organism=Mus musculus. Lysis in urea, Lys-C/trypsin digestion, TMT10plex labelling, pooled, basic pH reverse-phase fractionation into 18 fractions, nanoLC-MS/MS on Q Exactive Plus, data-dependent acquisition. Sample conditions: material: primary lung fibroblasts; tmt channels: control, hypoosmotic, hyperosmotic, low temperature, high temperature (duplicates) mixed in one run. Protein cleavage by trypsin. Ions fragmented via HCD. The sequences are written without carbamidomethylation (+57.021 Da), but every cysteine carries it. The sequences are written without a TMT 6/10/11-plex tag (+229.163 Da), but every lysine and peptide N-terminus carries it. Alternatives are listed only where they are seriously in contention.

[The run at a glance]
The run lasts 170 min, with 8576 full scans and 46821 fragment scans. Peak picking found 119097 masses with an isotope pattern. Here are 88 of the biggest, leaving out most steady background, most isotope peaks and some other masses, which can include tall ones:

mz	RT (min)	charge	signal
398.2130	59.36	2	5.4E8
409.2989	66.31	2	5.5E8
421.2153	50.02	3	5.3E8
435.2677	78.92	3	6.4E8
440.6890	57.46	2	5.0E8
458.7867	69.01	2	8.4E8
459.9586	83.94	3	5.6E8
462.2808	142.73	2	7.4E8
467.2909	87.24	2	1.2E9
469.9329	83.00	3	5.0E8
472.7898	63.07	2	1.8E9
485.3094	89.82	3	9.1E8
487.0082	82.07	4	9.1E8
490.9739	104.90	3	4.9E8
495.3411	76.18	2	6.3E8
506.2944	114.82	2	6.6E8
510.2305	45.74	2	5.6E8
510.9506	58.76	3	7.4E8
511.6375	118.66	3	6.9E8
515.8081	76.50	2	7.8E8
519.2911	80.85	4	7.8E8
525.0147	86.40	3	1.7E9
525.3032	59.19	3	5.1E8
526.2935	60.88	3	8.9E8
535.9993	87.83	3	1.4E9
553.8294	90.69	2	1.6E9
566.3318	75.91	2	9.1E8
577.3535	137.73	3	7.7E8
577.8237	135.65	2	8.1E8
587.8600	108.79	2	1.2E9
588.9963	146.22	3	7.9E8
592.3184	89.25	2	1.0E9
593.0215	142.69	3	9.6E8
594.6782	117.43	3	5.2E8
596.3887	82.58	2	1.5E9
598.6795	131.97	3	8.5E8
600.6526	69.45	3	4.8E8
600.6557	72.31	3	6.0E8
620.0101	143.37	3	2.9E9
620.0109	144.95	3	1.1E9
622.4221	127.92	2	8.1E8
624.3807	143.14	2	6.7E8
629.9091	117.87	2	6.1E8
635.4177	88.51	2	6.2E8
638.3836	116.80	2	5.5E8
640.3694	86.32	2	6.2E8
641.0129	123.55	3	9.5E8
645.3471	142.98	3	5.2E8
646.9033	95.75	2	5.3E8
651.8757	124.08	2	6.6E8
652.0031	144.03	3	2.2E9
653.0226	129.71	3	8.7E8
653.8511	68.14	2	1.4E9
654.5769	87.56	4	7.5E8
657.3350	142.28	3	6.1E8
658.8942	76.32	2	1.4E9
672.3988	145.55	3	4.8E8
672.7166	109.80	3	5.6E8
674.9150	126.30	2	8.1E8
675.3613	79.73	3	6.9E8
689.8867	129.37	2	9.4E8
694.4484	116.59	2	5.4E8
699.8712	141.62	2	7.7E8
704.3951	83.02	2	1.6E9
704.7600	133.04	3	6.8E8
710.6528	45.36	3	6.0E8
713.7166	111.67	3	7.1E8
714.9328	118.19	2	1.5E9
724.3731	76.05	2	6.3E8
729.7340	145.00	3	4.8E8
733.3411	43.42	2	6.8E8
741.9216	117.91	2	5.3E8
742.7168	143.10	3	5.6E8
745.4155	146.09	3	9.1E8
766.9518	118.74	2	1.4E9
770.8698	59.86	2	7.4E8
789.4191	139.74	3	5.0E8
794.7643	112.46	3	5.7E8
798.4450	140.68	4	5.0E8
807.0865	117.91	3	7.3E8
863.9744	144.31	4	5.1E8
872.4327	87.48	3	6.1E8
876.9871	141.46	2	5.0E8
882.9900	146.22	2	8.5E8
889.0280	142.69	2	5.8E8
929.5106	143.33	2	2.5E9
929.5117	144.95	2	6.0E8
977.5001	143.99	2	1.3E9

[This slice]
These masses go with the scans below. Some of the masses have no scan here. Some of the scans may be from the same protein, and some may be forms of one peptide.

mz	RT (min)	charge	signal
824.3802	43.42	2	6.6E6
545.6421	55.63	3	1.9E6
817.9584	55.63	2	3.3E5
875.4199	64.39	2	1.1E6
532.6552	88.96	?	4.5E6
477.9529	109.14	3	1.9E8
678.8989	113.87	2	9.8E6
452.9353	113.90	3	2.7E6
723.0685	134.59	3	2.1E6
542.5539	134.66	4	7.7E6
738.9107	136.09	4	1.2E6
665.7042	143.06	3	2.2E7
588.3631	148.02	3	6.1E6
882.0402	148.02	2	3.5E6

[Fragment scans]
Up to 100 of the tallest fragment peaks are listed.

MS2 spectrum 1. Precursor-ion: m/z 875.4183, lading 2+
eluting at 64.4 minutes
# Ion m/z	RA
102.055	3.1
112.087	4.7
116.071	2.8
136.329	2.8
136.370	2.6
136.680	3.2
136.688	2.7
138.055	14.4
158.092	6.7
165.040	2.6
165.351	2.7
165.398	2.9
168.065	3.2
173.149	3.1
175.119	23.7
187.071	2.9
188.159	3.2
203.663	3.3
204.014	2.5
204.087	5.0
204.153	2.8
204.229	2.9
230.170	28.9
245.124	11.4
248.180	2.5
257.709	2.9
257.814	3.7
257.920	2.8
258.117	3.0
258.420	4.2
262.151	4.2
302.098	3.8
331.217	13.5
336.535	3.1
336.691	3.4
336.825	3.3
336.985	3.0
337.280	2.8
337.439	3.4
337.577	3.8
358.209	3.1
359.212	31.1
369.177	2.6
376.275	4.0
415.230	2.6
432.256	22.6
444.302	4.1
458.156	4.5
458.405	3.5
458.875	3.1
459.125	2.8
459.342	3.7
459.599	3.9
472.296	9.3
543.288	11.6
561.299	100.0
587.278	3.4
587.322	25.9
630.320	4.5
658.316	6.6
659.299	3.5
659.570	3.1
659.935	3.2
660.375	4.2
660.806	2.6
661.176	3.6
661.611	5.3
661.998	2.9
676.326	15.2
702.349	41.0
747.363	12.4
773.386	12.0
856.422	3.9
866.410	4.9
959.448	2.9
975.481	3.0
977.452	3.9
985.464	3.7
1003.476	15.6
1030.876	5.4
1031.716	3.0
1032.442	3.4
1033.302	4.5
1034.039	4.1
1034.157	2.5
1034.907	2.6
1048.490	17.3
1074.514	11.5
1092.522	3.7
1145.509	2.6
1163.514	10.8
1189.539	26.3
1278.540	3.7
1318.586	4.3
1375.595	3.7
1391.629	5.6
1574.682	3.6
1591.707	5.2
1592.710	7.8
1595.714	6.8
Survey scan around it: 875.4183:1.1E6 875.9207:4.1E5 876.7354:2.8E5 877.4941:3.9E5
Fragment annotation: 175.119 [y1 +R] | 262.151 [y2 +S] | 432.256 [y4 +GL] | 561.299 [y5 +E] | 676.326 [y6 +N[Deamidated]] | 747.363 [y7 +A] | 977.452 [y9 +TE] | 1048.490 [y10 +A] | 1163.514 [y11 +D] | 1278.540 [y12 +D] | 1391.629 [y13 +L] | 359.212 [b1 +E] | 472.296 [b2 +L] | 587.322 [b3 +D] | 702.349 [b4 +D] | 773.386 [b5 +A] | 1003.476 [b7 +TE] | 1074.514 [b8 +A] | 1189.539 [b9 +N[Deamidated]] | 1318.586 [b10 +E] | 1375.595 [b11 +G] | 158.092 [y1-NH3] | 245.124 [y2-NH3] | 358.209 [y3-NH3] | 415.230 [y4-NH3] | 543.288 [y5-H2O] | 658.316 [y6-H2O] | 659.299 [y6-NH3] | 959.448 [y9-H2O] | 1145.509 [y11-H2O] | 856.422 [b6-H2O] | 985.464 [b7-H2O] | 331.217 [a1] | 444.302 [a2] | 975.481 [a7] | 866.410 [precursor-H2O^2+] | 187.071 [internal DA] | 302.098 [internal DDA] | 102.055 [imm(E)] | 112.087 [imm(R-NH3)] | 230.170 [whole tag]
Peptide candidates:
1) ELDDATEAN[Deamidated]EGLSR - 0.99
Source protein: Myosin-10 (Myh10, Q61879)

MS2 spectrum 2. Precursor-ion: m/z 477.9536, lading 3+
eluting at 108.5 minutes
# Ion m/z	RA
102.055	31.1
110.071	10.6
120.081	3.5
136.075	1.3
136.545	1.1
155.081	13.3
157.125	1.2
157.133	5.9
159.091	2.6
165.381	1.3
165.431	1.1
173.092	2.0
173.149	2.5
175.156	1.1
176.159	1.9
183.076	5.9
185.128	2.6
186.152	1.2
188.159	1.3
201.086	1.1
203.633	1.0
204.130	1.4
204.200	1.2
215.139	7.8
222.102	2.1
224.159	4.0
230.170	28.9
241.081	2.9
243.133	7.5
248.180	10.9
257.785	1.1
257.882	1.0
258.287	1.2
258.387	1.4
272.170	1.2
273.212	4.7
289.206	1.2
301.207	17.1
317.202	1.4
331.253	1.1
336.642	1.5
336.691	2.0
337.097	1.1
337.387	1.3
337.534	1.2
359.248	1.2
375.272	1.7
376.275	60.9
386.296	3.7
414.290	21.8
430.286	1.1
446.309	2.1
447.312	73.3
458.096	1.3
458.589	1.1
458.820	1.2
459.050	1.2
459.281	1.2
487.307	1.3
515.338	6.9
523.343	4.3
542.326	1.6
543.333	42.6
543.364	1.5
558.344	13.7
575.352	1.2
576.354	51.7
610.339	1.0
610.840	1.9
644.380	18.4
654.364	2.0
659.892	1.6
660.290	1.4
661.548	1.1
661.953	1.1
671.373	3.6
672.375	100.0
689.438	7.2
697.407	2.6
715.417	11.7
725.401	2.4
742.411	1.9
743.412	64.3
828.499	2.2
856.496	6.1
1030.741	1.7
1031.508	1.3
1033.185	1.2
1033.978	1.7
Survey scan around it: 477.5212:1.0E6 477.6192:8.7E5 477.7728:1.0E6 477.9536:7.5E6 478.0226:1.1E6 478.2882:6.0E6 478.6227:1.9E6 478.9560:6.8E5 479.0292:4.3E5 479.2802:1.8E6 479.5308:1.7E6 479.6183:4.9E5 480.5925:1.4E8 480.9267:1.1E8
Fragment annotation: 376.275 [y1 +K] | 447.312 [y2 +A] | 224.159 [y2^2+] | 576.354 [y3 +E] | 689.438 [y4 +L] | 301.207 [b1 +A] | 414.290 [b2 +L] | 543.333 [b3 +E] | 672.375 [b4 +E] | 743.412 [b5 +A] | 856.496 [b6 +L] | 359.248 [y1-NH3] | 430.286 [y2-NH3] | 558.344 [y3-H2O] | 654.364 [b4-H2O] | 725.401 [b5-H2O] | 273.212 [a1] | 386.296 [a2] | 515.338 [a3] | 644.380 [a4] | 715.417 [a5] | 828.499 [a6] | 157.133 [internal AL-CO] | 173.092 [internal EA-CO] | 183.076 [internal EA-H2O] | 185.128 [internal AL] | 201.086 [internal EA] | 215.139 [internal LE-CO] | 243.133 [internal LE] | 102.055 [imm(E)] | 230.170 [whole tag]
Peptide candidates:
1) ALEEALEAK - 0.99
Source protein: Myosin-10 (Myh10, Q61879) (or a close relative)

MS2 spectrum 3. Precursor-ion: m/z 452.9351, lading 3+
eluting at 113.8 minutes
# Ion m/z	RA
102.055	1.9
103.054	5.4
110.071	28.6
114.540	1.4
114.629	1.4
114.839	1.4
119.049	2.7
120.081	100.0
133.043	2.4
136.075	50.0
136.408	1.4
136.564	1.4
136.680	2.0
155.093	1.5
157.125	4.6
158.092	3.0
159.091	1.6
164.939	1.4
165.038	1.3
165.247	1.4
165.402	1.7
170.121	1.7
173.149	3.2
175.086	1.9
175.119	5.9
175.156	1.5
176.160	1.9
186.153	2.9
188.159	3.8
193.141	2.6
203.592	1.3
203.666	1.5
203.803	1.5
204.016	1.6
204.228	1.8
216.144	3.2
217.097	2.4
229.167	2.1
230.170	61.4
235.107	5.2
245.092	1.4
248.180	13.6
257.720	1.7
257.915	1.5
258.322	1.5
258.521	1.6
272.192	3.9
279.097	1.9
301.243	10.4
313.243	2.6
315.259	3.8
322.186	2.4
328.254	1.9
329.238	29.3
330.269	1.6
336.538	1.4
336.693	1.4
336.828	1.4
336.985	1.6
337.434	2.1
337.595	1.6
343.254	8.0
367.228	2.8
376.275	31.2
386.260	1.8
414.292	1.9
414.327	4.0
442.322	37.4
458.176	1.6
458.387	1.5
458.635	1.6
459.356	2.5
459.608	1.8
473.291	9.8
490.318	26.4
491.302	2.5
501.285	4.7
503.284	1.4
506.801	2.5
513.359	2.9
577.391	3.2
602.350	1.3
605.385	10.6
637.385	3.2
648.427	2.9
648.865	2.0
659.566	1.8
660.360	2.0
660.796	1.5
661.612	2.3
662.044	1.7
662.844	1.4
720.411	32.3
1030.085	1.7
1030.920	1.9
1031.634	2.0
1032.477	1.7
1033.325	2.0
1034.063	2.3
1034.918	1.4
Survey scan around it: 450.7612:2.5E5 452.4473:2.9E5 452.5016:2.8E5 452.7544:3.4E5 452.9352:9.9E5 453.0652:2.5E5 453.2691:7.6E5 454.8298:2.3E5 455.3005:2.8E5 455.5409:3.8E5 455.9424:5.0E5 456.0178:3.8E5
Fragment annotation: 376.275 [y1 +K] | 490.318 [y2 +N] | 637.385 [y3 +F] | 329.238 [b1 +V] | 442.322 [b2 +L] | 605.385 [b3 +Y] | 720.411 [b4 +D] | 473.291 [y2-NH3] | 301.243 [a1] | 414.327 [a2] | 577.391 [a3] | 279.097 [internal YD] | 120.081 [imm(F)] | 136.075 [imm(Y)] | 230.170 [whole tag]
Peptide candidates:
1) VLYDFNK - 0.98
Source protein: U3 small nucleolar ribonucleoprotein protein MPP10 (Mphosph10, Q810V0)

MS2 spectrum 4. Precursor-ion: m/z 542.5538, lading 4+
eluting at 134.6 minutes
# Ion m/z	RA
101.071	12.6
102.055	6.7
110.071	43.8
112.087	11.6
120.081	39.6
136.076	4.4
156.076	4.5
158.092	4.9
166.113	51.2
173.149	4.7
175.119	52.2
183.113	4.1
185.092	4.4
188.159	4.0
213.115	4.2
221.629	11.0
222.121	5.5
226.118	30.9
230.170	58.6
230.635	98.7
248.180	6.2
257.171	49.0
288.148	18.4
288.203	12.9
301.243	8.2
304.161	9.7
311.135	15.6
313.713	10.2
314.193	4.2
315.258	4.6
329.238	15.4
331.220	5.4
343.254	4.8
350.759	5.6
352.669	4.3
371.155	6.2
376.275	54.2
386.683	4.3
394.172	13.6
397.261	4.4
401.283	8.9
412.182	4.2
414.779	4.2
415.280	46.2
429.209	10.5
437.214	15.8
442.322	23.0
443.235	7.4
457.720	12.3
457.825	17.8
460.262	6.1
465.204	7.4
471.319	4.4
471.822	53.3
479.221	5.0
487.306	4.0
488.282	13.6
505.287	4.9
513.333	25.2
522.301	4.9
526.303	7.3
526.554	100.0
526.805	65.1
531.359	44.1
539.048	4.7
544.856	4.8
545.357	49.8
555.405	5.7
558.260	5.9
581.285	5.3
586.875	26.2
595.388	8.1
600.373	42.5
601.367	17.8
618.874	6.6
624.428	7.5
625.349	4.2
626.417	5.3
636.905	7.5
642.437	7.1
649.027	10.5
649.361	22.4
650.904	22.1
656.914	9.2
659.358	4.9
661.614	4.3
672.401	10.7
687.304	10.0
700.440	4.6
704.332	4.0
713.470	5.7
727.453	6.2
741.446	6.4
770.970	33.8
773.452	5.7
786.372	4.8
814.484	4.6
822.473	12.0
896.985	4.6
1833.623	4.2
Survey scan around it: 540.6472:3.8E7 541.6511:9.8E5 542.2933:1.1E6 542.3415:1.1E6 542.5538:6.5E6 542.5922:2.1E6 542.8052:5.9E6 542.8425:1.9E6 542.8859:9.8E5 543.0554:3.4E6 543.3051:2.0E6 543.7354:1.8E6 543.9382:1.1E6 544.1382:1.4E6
Fragment annotation: 175.119 [y1 +R] | 331.220 [y2 +R] | 166.113 [y2^2+] | 460.262 [y3 +E] | 230.635 [y3^2+] | 288.148 [y4^2+ +D] | 704.332 [y5 +E] | 352.669 [y5^2+] | 343.254 [b1 +L] | 350.759 [b2^2+ +K] | 415.280 [b3^2+ +E] | 471.822 [b4^2+ +I] | 545.357 [b5^2+ +F] | 618.874 [b6^2+ +M[Oxidation]] | 158.092 [y1-NH3] | 314.193 [y2-NH3] | 443.235 [y3-NH3] | 221.629 [y3-H2O^2+] | 222.121 [y3-NH3^2+] | 558.260 [y4-NH3] | 687.304 [y5-NH3] | 786.372 [y6-NH3] | 457.720 [y7-NH3^2+] | 315.258 [a1] | 526.554 [precursor-CH4SO^4+] | 101.071 [imm(Q)] | 102.055 [imm(E)] | 112.087 [imm(R-NH3)] | 120.081 [imm(F)] | 230.170 [whole tag] | 526.805 [precursor-CH4SO^4+ iso1]
Peptide candidates:
1) LKEIFM[Oxidation]QVEDERR - 0.99
Source protein: Myosin-10 (Myh10, Q61879)

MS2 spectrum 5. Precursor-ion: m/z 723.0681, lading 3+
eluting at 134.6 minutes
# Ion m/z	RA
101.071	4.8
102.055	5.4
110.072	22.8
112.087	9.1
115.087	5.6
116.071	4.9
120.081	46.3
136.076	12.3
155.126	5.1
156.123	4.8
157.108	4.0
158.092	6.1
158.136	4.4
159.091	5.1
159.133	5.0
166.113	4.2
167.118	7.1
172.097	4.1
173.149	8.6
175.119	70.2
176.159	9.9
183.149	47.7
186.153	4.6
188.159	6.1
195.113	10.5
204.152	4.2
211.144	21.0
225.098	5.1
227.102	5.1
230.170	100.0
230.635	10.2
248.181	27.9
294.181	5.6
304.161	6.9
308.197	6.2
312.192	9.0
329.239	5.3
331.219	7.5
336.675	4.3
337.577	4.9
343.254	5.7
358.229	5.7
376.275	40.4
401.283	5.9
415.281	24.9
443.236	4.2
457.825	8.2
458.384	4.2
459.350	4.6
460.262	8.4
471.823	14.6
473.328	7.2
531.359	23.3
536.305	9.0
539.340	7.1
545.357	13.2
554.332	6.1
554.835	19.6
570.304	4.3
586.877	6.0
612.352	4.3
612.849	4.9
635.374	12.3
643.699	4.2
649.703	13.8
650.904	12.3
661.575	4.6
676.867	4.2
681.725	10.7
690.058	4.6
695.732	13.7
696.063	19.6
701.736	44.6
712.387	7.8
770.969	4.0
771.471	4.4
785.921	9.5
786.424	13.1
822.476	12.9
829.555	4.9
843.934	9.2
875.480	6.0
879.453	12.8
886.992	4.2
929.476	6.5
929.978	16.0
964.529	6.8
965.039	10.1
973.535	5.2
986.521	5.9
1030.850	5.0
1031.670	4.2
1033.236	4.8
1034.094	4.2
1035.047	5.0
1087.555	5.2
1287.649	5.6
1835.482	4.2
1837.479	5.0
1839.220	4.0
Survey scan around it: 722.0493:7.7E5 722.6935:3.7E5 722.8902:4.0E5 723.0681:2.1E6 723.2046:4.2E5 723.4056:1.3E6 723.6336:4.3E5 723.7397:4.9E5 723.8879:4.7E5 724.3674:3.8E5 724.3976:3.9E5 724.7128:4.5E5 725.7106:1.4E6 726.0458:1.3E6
The same neutral mass as scan 4, in a different charge state and at about the same time. The peaks in common include that scan's b3^2+, b4^2+, b5^2+, y1, y2, y2^2+, y3 and y3^2+.
Fragment annotation: 175.119 [y1 +R] | 331.219 [y2 +R] | 166.113 [y2^2+] | 460.262 [y3 +E] | 230.635 [y3^2+] | 343.254 [b1 +L] | 829.555 [b3 +KE] | 415.281 [b3^2+] | 471.823 [b4^2+ +I] | 545.357 [b5^2+ +F] | 157.108 [y1-H2O] | 158.092 [y1-NH3] | 443.236 [y3-NH3] | 701.736 [precursor-CH4SO^3+] | 101.071 [imm(Q)] | 102.055 [imm(E)] | 112.087 [imm(R-NH3)] | 120.081 [imm(F)] | 230.170 [whole tag]
Peptide candidates:
1) LKEIFM[Oxidation]QVEDERR - 0.99
Source protein: Myosin-10 (Myh10, Q61879)

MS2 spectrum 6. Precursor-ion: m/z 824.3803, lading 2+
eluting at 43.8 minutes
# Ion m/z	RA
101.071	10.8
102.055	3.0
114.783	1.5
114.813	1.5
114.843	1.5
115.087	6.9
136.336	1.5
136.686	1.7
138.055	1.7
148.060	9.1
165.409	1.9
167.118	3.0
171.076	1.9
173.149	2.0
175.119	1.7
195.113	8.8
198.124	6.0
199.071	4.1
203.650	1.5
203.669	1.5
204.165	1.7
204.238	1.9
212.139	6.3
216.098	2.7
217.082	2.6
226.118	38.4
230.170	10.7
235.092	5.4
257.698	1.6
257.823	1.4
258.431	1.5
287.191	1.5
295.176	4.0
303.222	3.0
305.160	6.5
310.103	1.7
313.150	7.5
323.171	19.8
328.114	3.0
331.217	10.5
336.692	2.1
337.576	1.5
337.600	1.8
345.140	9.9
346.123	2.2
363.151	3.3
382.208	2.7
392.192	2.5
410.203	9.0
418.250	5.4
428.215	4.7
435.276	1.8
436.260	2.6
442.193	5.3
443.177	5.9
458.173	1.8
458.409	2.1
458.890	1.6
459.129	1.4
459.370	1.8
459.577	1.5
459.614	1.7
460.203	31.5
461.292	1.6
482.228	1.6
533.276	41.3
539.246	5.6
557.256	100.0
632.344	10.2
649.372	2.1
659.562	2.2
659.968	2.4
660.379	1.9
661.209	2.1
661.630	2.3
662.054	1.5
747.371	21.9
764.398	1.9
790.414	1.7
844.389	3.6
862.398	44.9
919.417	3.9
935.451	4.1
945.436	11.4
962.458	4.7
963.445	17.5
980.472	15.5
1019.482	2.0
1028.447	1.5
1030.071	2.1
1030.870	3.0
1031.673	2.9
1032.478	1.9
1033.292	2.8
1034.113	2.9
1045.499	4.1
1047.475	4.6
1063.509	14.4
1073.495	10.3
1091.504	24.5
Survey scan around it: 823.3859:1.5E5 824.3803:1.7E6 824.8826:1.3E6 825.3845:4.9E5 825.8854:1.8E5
Fragment annotation: 148.060 [y1 +E] | 235.092 [y2 +S] | 363.151 [y3 +Q] | 460.203 [y4 +P] | 557.256 [y5 +P] | 331.217 [b1 +T] | 418.250 [b2 +S] | 533.276 [b3 +D] | 632.344 [b4 +V] | 747.371 [b5 +N[Deamidated]] | 862.398 [b6 +D] | 963.445 [b7 +T] | 1091.504 [b8 +Q] | 217.082 [y2-H2O] | 345.140 [y3-H2O] | 346.123 [y3-NH3] | 442.193 [y4-H2O] | 443.177 [y4-NH3] | 539.246 [y5-H2O] | 844.389 [b6-H2O] | 945.436 [b7-H2O] | 1073.495 [b8-H2O] | 303.222 [a1] | 935.451 [a7] | 1063.509 [a8] | 167.118 [internal PP-CO] | 195.113 [internal PP] | 198.124 [internal QP-CO] | 216.098 [internal QS] | 226.118 [internal QP] | 313.150 [internal PQS] | 323.171 [internal QPP] | 410.203 [internal PPQS] | 101.071 [imm(Q)] | 102.055 [imm(E)] | 230.170 [whole tag]
Peptide candidates:
1) TSDVN[Deamidated]DTQPPQSE - 0.99
Source protein: Myosin-10 (Myh10, Q61879)

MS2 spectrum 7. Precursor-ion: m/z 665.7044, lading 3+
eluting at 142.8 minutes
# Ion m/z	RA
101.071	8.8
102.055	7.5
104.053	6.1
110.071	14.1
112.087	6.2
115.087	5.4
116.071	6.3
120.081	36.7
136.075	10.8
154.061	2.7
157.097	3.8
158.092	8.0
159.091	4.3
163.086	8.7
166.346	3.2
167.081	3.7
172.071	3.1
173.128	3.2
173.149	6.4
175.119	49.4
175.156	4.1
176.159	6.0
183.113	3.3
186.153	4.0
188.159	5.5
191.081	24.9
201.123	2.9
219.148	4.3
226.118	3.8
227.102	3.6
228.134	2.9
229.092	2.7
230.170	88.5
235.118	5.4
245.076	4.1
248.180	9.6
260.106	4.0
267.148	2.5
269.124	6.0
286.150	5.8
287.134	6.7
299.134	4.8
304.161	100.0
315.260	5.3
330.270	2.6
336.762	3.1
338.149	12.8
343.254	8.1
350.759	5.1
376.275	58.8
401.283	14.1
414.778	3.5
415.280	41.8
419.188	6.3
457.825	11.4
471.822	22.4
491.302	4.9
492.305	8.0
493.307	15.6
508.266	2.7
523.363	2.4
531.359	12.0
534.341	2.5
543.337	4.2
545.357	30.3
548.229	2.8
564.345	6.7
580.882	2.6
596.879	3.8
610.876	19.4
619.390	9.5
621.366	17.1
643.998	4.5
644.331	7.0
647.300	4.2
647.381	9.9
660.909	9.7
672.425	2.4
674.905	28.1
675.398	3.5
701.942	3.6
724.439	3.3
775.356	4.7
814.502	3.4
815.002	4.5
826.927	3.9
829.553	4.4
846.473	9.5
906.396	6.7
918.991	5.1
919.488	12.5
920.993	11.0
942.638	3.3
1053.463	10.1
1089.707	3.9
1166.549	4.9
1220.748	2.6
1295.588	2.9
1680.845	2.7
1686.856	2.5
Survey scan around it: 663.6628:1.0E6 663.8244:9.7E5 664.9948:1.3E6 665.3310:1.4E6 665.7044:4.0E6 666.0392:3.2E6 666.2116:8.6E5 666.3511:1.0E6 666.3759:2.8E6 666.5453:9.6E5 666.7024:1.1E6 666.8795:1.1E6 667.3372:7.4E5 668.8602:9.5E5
Relative to scan 5, the neutral mass is about 172.09 Da lighter. The peaks in common include that scan's b1, b3, b3^2+, b4^2+, b5^2+ and y1.
Fragment annotation: 175.119 [y1 +R] | 304.161 [y2 +E] | 419.188 [y3 +D] | 548.229 [y4 +E] | 647.300 [y5 +V] | 775.356 [y6 +Q] | 906.396 [y7 +M] | 1053.463 [y8 +F] | 1166.549 [y9 +I] | 1295.588 [y10 +E] | 826.927 [y11^2+ +K] | 343.254 [b1 +L] | 350.759 [b2^2+ +K] | 829.553 [b3 +E] | 415.280 [b3^2+] | 942.638 [b4 +I] | 471.822 [b4^2+] | 1089.707 [b5 +F] | 545.357 [b5^2+] | 1220.748 [b6 +M] | 610.876 [b6^2+] | 674.905 [b7^2+ +Q] | 724.439 [b8^2+ +V] | 846.473 [b10^2+ +ED] | 158.092 [y1-NH3] | 286.150 [y2-H2O] | 287.134 [y2-NH3] | 315.260 [a1] | 228.134 [internal QV] | 245.076 [internal ED] | 260.106 [internal MQ] | 101.071 [imm(Q)] | 102.055 [imm(E)] | 104.053 [imm(M)] | 112.087 [imm(R-NH3)] | 120.081 [imm(F)] | 230.170 [whole tag]
Peptide candidates:
1) LKEIFMQVEDER - 0.99
Source protein: Myosin-10 (Myh10, Q61879)

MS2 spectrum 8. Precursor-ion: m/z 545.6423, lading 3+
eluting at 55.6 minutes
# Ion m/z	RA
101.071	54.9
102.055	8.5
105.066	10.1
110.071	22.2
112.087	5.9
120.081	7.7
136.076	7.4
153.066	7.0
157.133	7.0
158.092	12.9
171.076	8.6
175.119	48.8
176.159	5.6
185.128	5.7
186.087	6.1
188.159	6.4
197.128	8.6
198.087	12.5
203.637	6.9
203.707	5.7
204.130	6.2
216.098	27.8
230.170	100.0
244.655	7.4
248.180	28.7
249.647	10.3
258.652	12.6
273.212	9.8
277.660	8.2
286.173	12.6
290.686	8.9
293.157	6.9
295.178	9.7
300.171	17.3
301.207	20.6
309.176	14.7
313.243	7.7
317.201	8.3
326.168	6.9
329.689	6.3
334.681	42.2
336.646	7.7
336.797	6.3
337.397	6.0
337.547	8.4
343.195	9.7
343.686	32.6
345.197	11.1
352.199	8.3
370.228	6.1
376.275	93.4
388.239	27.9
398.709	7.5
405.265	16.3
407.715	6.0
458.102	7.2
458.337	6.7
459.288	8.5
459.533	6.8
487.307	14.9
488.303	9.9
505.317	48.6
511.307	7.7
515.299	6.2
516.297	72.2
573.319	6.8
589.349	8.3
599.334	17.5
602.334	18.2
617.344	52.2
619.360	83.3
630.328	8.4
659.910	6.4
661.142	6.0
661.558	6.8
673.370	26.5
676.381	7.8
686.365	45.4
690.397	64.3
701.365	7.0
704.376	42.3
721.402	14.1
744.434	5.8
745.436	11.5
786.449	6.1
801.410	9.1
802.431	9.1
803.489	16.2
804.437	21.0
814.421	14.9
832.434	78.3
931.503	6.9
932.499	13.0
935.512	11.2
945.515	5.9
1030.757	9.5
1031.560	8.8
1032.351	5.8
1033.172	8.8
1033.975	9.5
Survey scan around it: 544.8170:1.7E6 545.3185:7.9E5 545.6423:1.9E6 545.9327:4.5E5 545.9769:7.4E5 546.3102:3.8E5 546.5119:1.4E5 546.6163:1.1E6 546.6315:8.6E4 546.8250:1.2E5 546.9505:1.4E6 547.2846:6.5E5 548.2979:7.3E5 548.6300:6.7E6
Fragment annotation: 376.275 [y1 +K] | 505.317 [y2 +E] | 619.360 [y3 +N] | 690.397 [y4 +A] | 803.489 [y5 +L] | 301.207 [b1 +A] | 388.239 [b2 +S] | 516.297 [b3 +Q] | 617.344 [b4 +T] | 704.376 [b5 +S] | 832.434 [b6 +Q] | 945.515 [b7 +L] | 487.307 [y2-H2O] | 602.334 [y3-NH3] | 673.370 [y4-NH3] | 786.449 [y5-NH3] | 370.228 [b2-H2O] | 599.334 [b4-H2O] | 686.365 [b5-H2O] | 814.421 [b6-H2O] | 273.212 [a1] | 488.303 [a3] | 589.349 [a4] | 676.381 [a5] | 804.437 [a6] | 157.133 [internal LA-CO] | 158.092 [internal AN-CO] | 185.128 [internal LA] | 186.087 [internal AN] | 198.087 [internal SQ-H2O] | 216.098 [internal SQ] | 101.071 [imm(Q)] | 102.055 [imm(E)] | 230.170 [whole tag]
Peptide candidates:
1) ASQTSQLANEK - 0.99
Source protein: Rho-associated protein kinase 1 (Rock1, P70335)

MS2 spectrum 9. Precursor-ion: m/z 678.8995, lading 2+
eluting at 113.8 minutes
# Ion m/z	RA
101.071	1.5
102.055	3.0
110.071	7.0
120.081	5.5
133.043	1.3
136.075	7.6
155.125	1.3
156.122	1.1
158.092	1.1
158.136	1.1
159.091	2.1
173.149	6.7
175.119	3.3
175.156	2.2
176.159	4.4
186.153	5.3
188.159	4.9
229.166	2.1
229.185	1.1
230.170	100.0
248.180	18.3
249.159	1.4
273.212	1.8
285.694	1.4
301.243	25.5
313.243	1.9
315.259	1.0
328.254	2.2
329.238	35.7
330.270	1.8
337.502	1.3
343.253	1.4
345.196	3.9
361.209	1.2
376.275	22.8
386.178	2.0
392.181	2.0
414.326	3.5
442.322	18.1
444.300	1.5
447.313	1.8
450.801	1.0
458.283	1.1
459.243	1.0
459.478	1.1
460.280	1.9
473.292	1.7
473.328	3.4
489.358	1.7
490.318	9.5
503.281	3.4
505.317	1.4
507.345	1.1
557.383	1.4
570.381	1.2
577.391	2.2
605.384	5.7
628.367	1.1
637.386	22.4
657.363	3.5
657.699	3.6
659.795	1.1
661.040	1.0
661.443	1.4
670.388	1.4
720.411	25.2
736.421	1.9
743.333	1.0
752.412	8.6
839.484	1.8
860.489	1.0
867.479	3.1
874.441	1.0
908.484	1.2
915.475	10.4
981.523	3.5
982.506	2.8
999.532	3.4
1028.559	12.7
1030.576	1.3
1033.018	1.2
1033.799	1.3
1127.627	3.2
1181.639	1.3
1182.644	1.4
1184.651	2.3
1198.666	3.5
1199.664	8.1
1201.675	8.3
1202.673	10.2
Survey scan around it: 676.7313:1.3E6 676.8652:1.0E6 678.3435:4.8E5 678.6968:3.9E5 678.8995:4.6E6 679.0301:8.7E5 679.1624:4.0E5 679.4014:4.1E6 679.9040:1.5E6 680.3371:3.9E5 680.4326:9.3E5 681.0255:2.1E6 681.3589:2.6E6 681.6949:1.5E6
Same neutral mass as scan 3, at another charge and at about the same time. Recurring here: that scan's b1, b2, b3, b4, y1, y2 and y3.
Fragment annotation: 376.275 [y1 +K] | 490.318 [y2 +N] | 637.386 [y3 +F] | 752.412 [y4 +D] | 915.475 [y5 +Y] | 1028.559 [y6 +L] | 329.238 [b1 +V] | 442.322 [b2 +L] | 605.384 [b3 +Y] | 720.411 [b4 +D] | 867.479 [b5 +F] | 981.523 [b6 +N] | 473.292 [y2-NH3] | 301.243 [a1] | 414.326 [a2] | 577.391 [a3] | 839.484 [a5] | 670.388 [precursor-NH3^2+] | 392.181 [internal LYD] | 120.081 [imm(F)] | 136.075 [imm(Y)] | 230.170 [whole tag]
Peptide candidates:
1) VLYDFNK - 0.99
Source protein: U3 small nucleolar ribonucleoprotein protein MPP10 (Mphosph10, Q810V0)

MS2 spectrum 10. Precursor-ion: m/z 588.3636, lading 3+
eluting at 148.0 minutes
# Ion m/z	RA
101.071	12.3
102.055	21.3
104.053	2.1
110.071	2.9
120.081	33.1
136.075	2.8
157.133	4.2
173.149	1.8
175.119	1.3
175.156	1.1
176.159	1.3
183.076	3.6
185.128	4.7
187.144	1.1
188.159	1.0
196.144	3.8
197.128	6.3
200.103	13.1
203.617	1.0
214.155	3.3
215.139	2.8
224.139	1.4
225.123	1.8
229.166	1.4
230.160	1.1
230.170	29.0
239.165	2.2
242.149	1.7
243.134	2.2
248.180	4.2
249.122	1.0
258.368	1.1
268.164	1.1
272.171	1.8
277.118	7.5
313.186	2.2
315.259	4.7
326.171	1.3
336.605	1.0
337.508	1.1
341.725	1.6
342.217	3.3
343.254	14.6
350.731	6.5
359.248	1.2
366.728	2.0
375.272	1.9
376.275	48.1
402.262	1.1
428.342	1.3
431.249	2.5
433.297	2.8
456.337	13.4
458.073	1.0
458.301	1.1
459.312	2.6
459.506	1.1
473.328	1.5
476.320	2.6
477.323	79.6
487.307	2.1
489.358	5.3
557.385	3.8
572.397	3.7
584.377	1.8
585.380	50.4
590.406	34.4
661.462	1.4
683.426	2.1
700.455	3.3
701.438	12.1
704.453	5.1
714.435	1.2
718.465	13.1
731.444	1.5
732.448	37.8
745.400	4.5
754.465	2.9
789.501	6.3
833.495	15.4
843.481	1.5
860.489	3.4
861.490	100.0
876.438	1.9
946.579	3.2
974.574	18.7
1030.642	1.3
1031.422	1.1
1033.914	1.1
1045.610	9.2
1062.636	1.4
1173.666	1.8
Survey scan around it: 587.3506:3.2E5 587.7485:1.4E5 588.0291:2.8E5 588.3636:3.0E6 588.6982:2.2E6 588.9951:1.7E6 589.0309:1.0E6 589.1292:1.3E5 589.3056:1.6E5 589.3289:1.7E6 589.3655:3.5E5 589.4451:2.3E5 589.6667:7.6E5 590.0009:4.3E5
Fragment annotation: 376.275 [y1 +K] | 477.323 [y2 +T] | 239.165 [y2^2+] | 590.406 [y3 +L] | 718.465 [y4 +Q] | 789.501 [y5 +A] | 343.254 [b1 +L] | 456.337 [b2 +L] | 585.380 [b3 +E] | 732.448 [b4 +F] | 861.490 [b5 +E] | 974.574 [b6 +L] | 1045.610 [b7 +A] | 1173.666 [b8 +Q] | 359.248 [y1-NH3] | 459.312 [y2-H2O] | 230.160 [y2-H2O^2+] | 572.397 [y3-H2O] | 700.455 [y4-H2O] | 701.438 [y4-NH3] | 350.731 [y4-H2O^2+] | 714.435 [b4-H2O] | 843.481 [b5-H2O] | 315.259 [a1] | 428.342 [a2] | 557.385 [a3] | 704.453 [a4] | 833.495 [a5] | 946.579 [a6] | 157.133 [internal LA-CO] | 185.128 [internal LA] | 187.144 [internal LT-CO] | 197.128 [internal LT-H2O] | 200.103 [internal AQ] | 214.155 [internal QL-CO] | 215.139 [internal LT] | 225.123 [internal LE-H2O] | 242.149 [internal QL] | 243.134 [internal LE] | 249.122 [internal EF-CO] | 277.118 [internal EF] | 313.186 [internal LAQ] | 101.071 [imm(Q)] | 102.055 [imm(E)] | 120.081 [imm(F)] | 230.170 [whole tag]
Peptide candidates:
1) LLEFELAQLTK - 0.99
Source protein: Rho-associated protein kinase 1 (Rock1, P70335)

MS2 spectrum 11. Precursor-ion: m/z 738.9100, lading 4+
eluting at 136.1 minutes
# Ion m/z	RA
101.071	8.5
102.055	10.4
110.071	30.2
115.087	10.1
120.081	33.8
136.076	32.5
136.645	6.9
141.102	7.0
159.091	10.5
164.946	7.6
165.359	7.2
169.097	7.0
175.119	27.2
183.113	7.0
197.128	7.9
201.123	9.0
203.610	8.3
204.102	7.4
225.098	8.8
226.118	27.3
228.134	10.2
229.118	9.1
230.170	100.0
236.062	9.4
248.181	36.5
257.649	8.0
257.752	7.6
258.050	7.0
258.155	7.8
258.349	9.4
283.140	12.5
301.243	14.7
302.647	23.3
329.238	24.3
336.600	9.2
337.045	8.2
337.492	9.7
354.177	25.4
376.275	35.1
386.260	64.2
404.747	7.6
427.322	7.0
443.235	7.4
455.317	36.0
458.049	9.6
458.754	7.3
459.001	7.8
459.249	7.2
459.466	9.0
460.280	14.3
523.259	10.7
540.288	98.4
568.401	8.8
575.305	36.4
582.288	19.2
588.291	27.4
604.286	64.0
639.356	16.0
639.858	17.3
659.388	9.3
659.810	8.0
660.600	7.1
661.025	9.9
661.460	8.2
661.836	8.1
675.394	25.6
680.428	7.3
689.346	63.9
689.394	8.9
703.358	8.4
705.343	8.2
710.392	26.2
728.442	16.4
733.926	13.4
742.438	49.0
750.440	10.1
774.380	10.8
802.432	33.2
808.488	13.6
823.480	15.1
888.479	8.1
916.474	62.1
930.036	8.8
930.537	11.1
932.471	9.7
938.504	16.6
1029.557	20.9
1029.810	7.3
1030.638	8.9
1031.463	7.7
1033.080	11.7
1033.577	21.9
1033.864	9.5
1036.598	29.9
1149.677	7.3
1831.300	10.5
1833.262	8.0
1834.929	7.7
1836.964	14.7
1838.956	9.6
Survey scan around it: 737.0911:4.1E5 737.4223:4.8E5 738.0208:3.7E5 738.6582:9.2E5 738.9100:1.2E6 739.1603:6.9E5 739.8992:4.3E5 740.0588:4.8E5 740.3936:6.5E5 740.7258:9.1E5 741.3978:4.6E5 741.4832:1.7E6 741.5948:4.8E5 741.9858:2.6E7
Fragment annotation: 175.119 [y1 +R] | 604.286 [y5] | 302.647 [y5^2+] | 703.358 [y6 +V] | 329.238 [b1 +V] | 460.280 [b2 +M] | 575.305 [b3 +D] | 689.346 [b4 +N] | 802.432 [b5 +L] | 916.474 [b6 +N] | 1029.557 [b7 +L] | 742.438 [b9^2+ +PK] | 1033.080 [b14^2+] | 258.155 [y2-CH4SO] | 443.235 [y4-CH4SO] | 540.288 [y5-CH4SO] | 639.356 [y6-CH4SO] | 710.392 [y7-CH4SO] | 823.480 [y8-CH4SO] | 938.504 [y9-CH4SO] | 733.926 [b9-NH3^2+] | 301.243 [a1] | 888.479 [a6] | 283.140 [internal PAN] | 354.177 [internal PQQ] | 568.401 [internal LPK] | 582.288 [internal PQQID] | 680.428 [internal PKPQ] | 808.488 [internal PKPQQ] | 101.071 [imm(Q)] | 230.170 [whole tag] | 1033.577 [b14^2+ iso1]
Peptide candidates:
1) VMDNLNLPKPQQIDIAVPANM[Oxidation]R via the M+1 peak - 0.85
2) VMDNLNLPKPQQIDIAVP[Oxidation]ANMR via the M+1 peak - 0.10
The peaks do not settle the modification site.
Source protein: Persulfide dioxygenase ETHE1, mitochondrial (Ethe1, Q9DCM0)

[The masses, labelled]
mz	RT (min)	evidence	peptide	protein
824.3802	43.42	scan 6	TSDVN[Deamidated]DTQPPQSE	Myh10
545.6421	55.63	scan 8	ASQTSQLANEK	Rock1
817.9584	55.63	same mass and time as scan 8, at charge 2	ASQTSQLANEK	Rock1
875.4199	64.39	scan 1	ELDDATEAN[Deamidated]EGLSR	Myh10
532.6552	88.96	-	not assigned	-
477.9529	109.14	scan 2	ALEEALEAK	Myh10 (or a close relative)
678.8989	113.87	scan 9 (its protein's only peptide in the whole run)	VLYDFNK	Mphosph10 (rests on one peptide)
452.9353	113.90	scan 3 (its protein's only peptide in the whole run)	VLYDFNK	Mphosph10 (rests on one peptide)
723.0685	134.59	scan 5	LKEIFM[Oxidation]QVEDERR	Myh10
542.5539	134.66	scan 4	LKEIFM[Oxidation]QVEDERR	Myh10
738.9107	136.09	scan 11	VMDNLNLPKPQQIDIAVPANM[Oxidation]R via the M+1 peak (site uncertain)	Ethe1
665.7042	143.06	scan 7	LKEIFMQVEDER	Myh10
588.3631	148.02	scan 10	LLEFELAQLTK	Rock1
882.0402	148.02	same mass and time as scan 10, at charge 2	LLEFELAQLTK	Rock1

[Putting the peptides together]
- Scans 1, 2, 4, 5, 6 and 7: 5 peptides of Myosin-10 (Myh10, Q61879). These scans cover residues 1491-1499, 1851-1863, 1906-1919 and 1964-1976 of its 1976 residues. 1 of the peptides could also come from a close relative.
- Scans 8 and 10: 2 peptides of Rho-associated protein kinase 1 (Rock1, P70335). These scans cover residues 529-539 and 820-830 of its 1354 residues.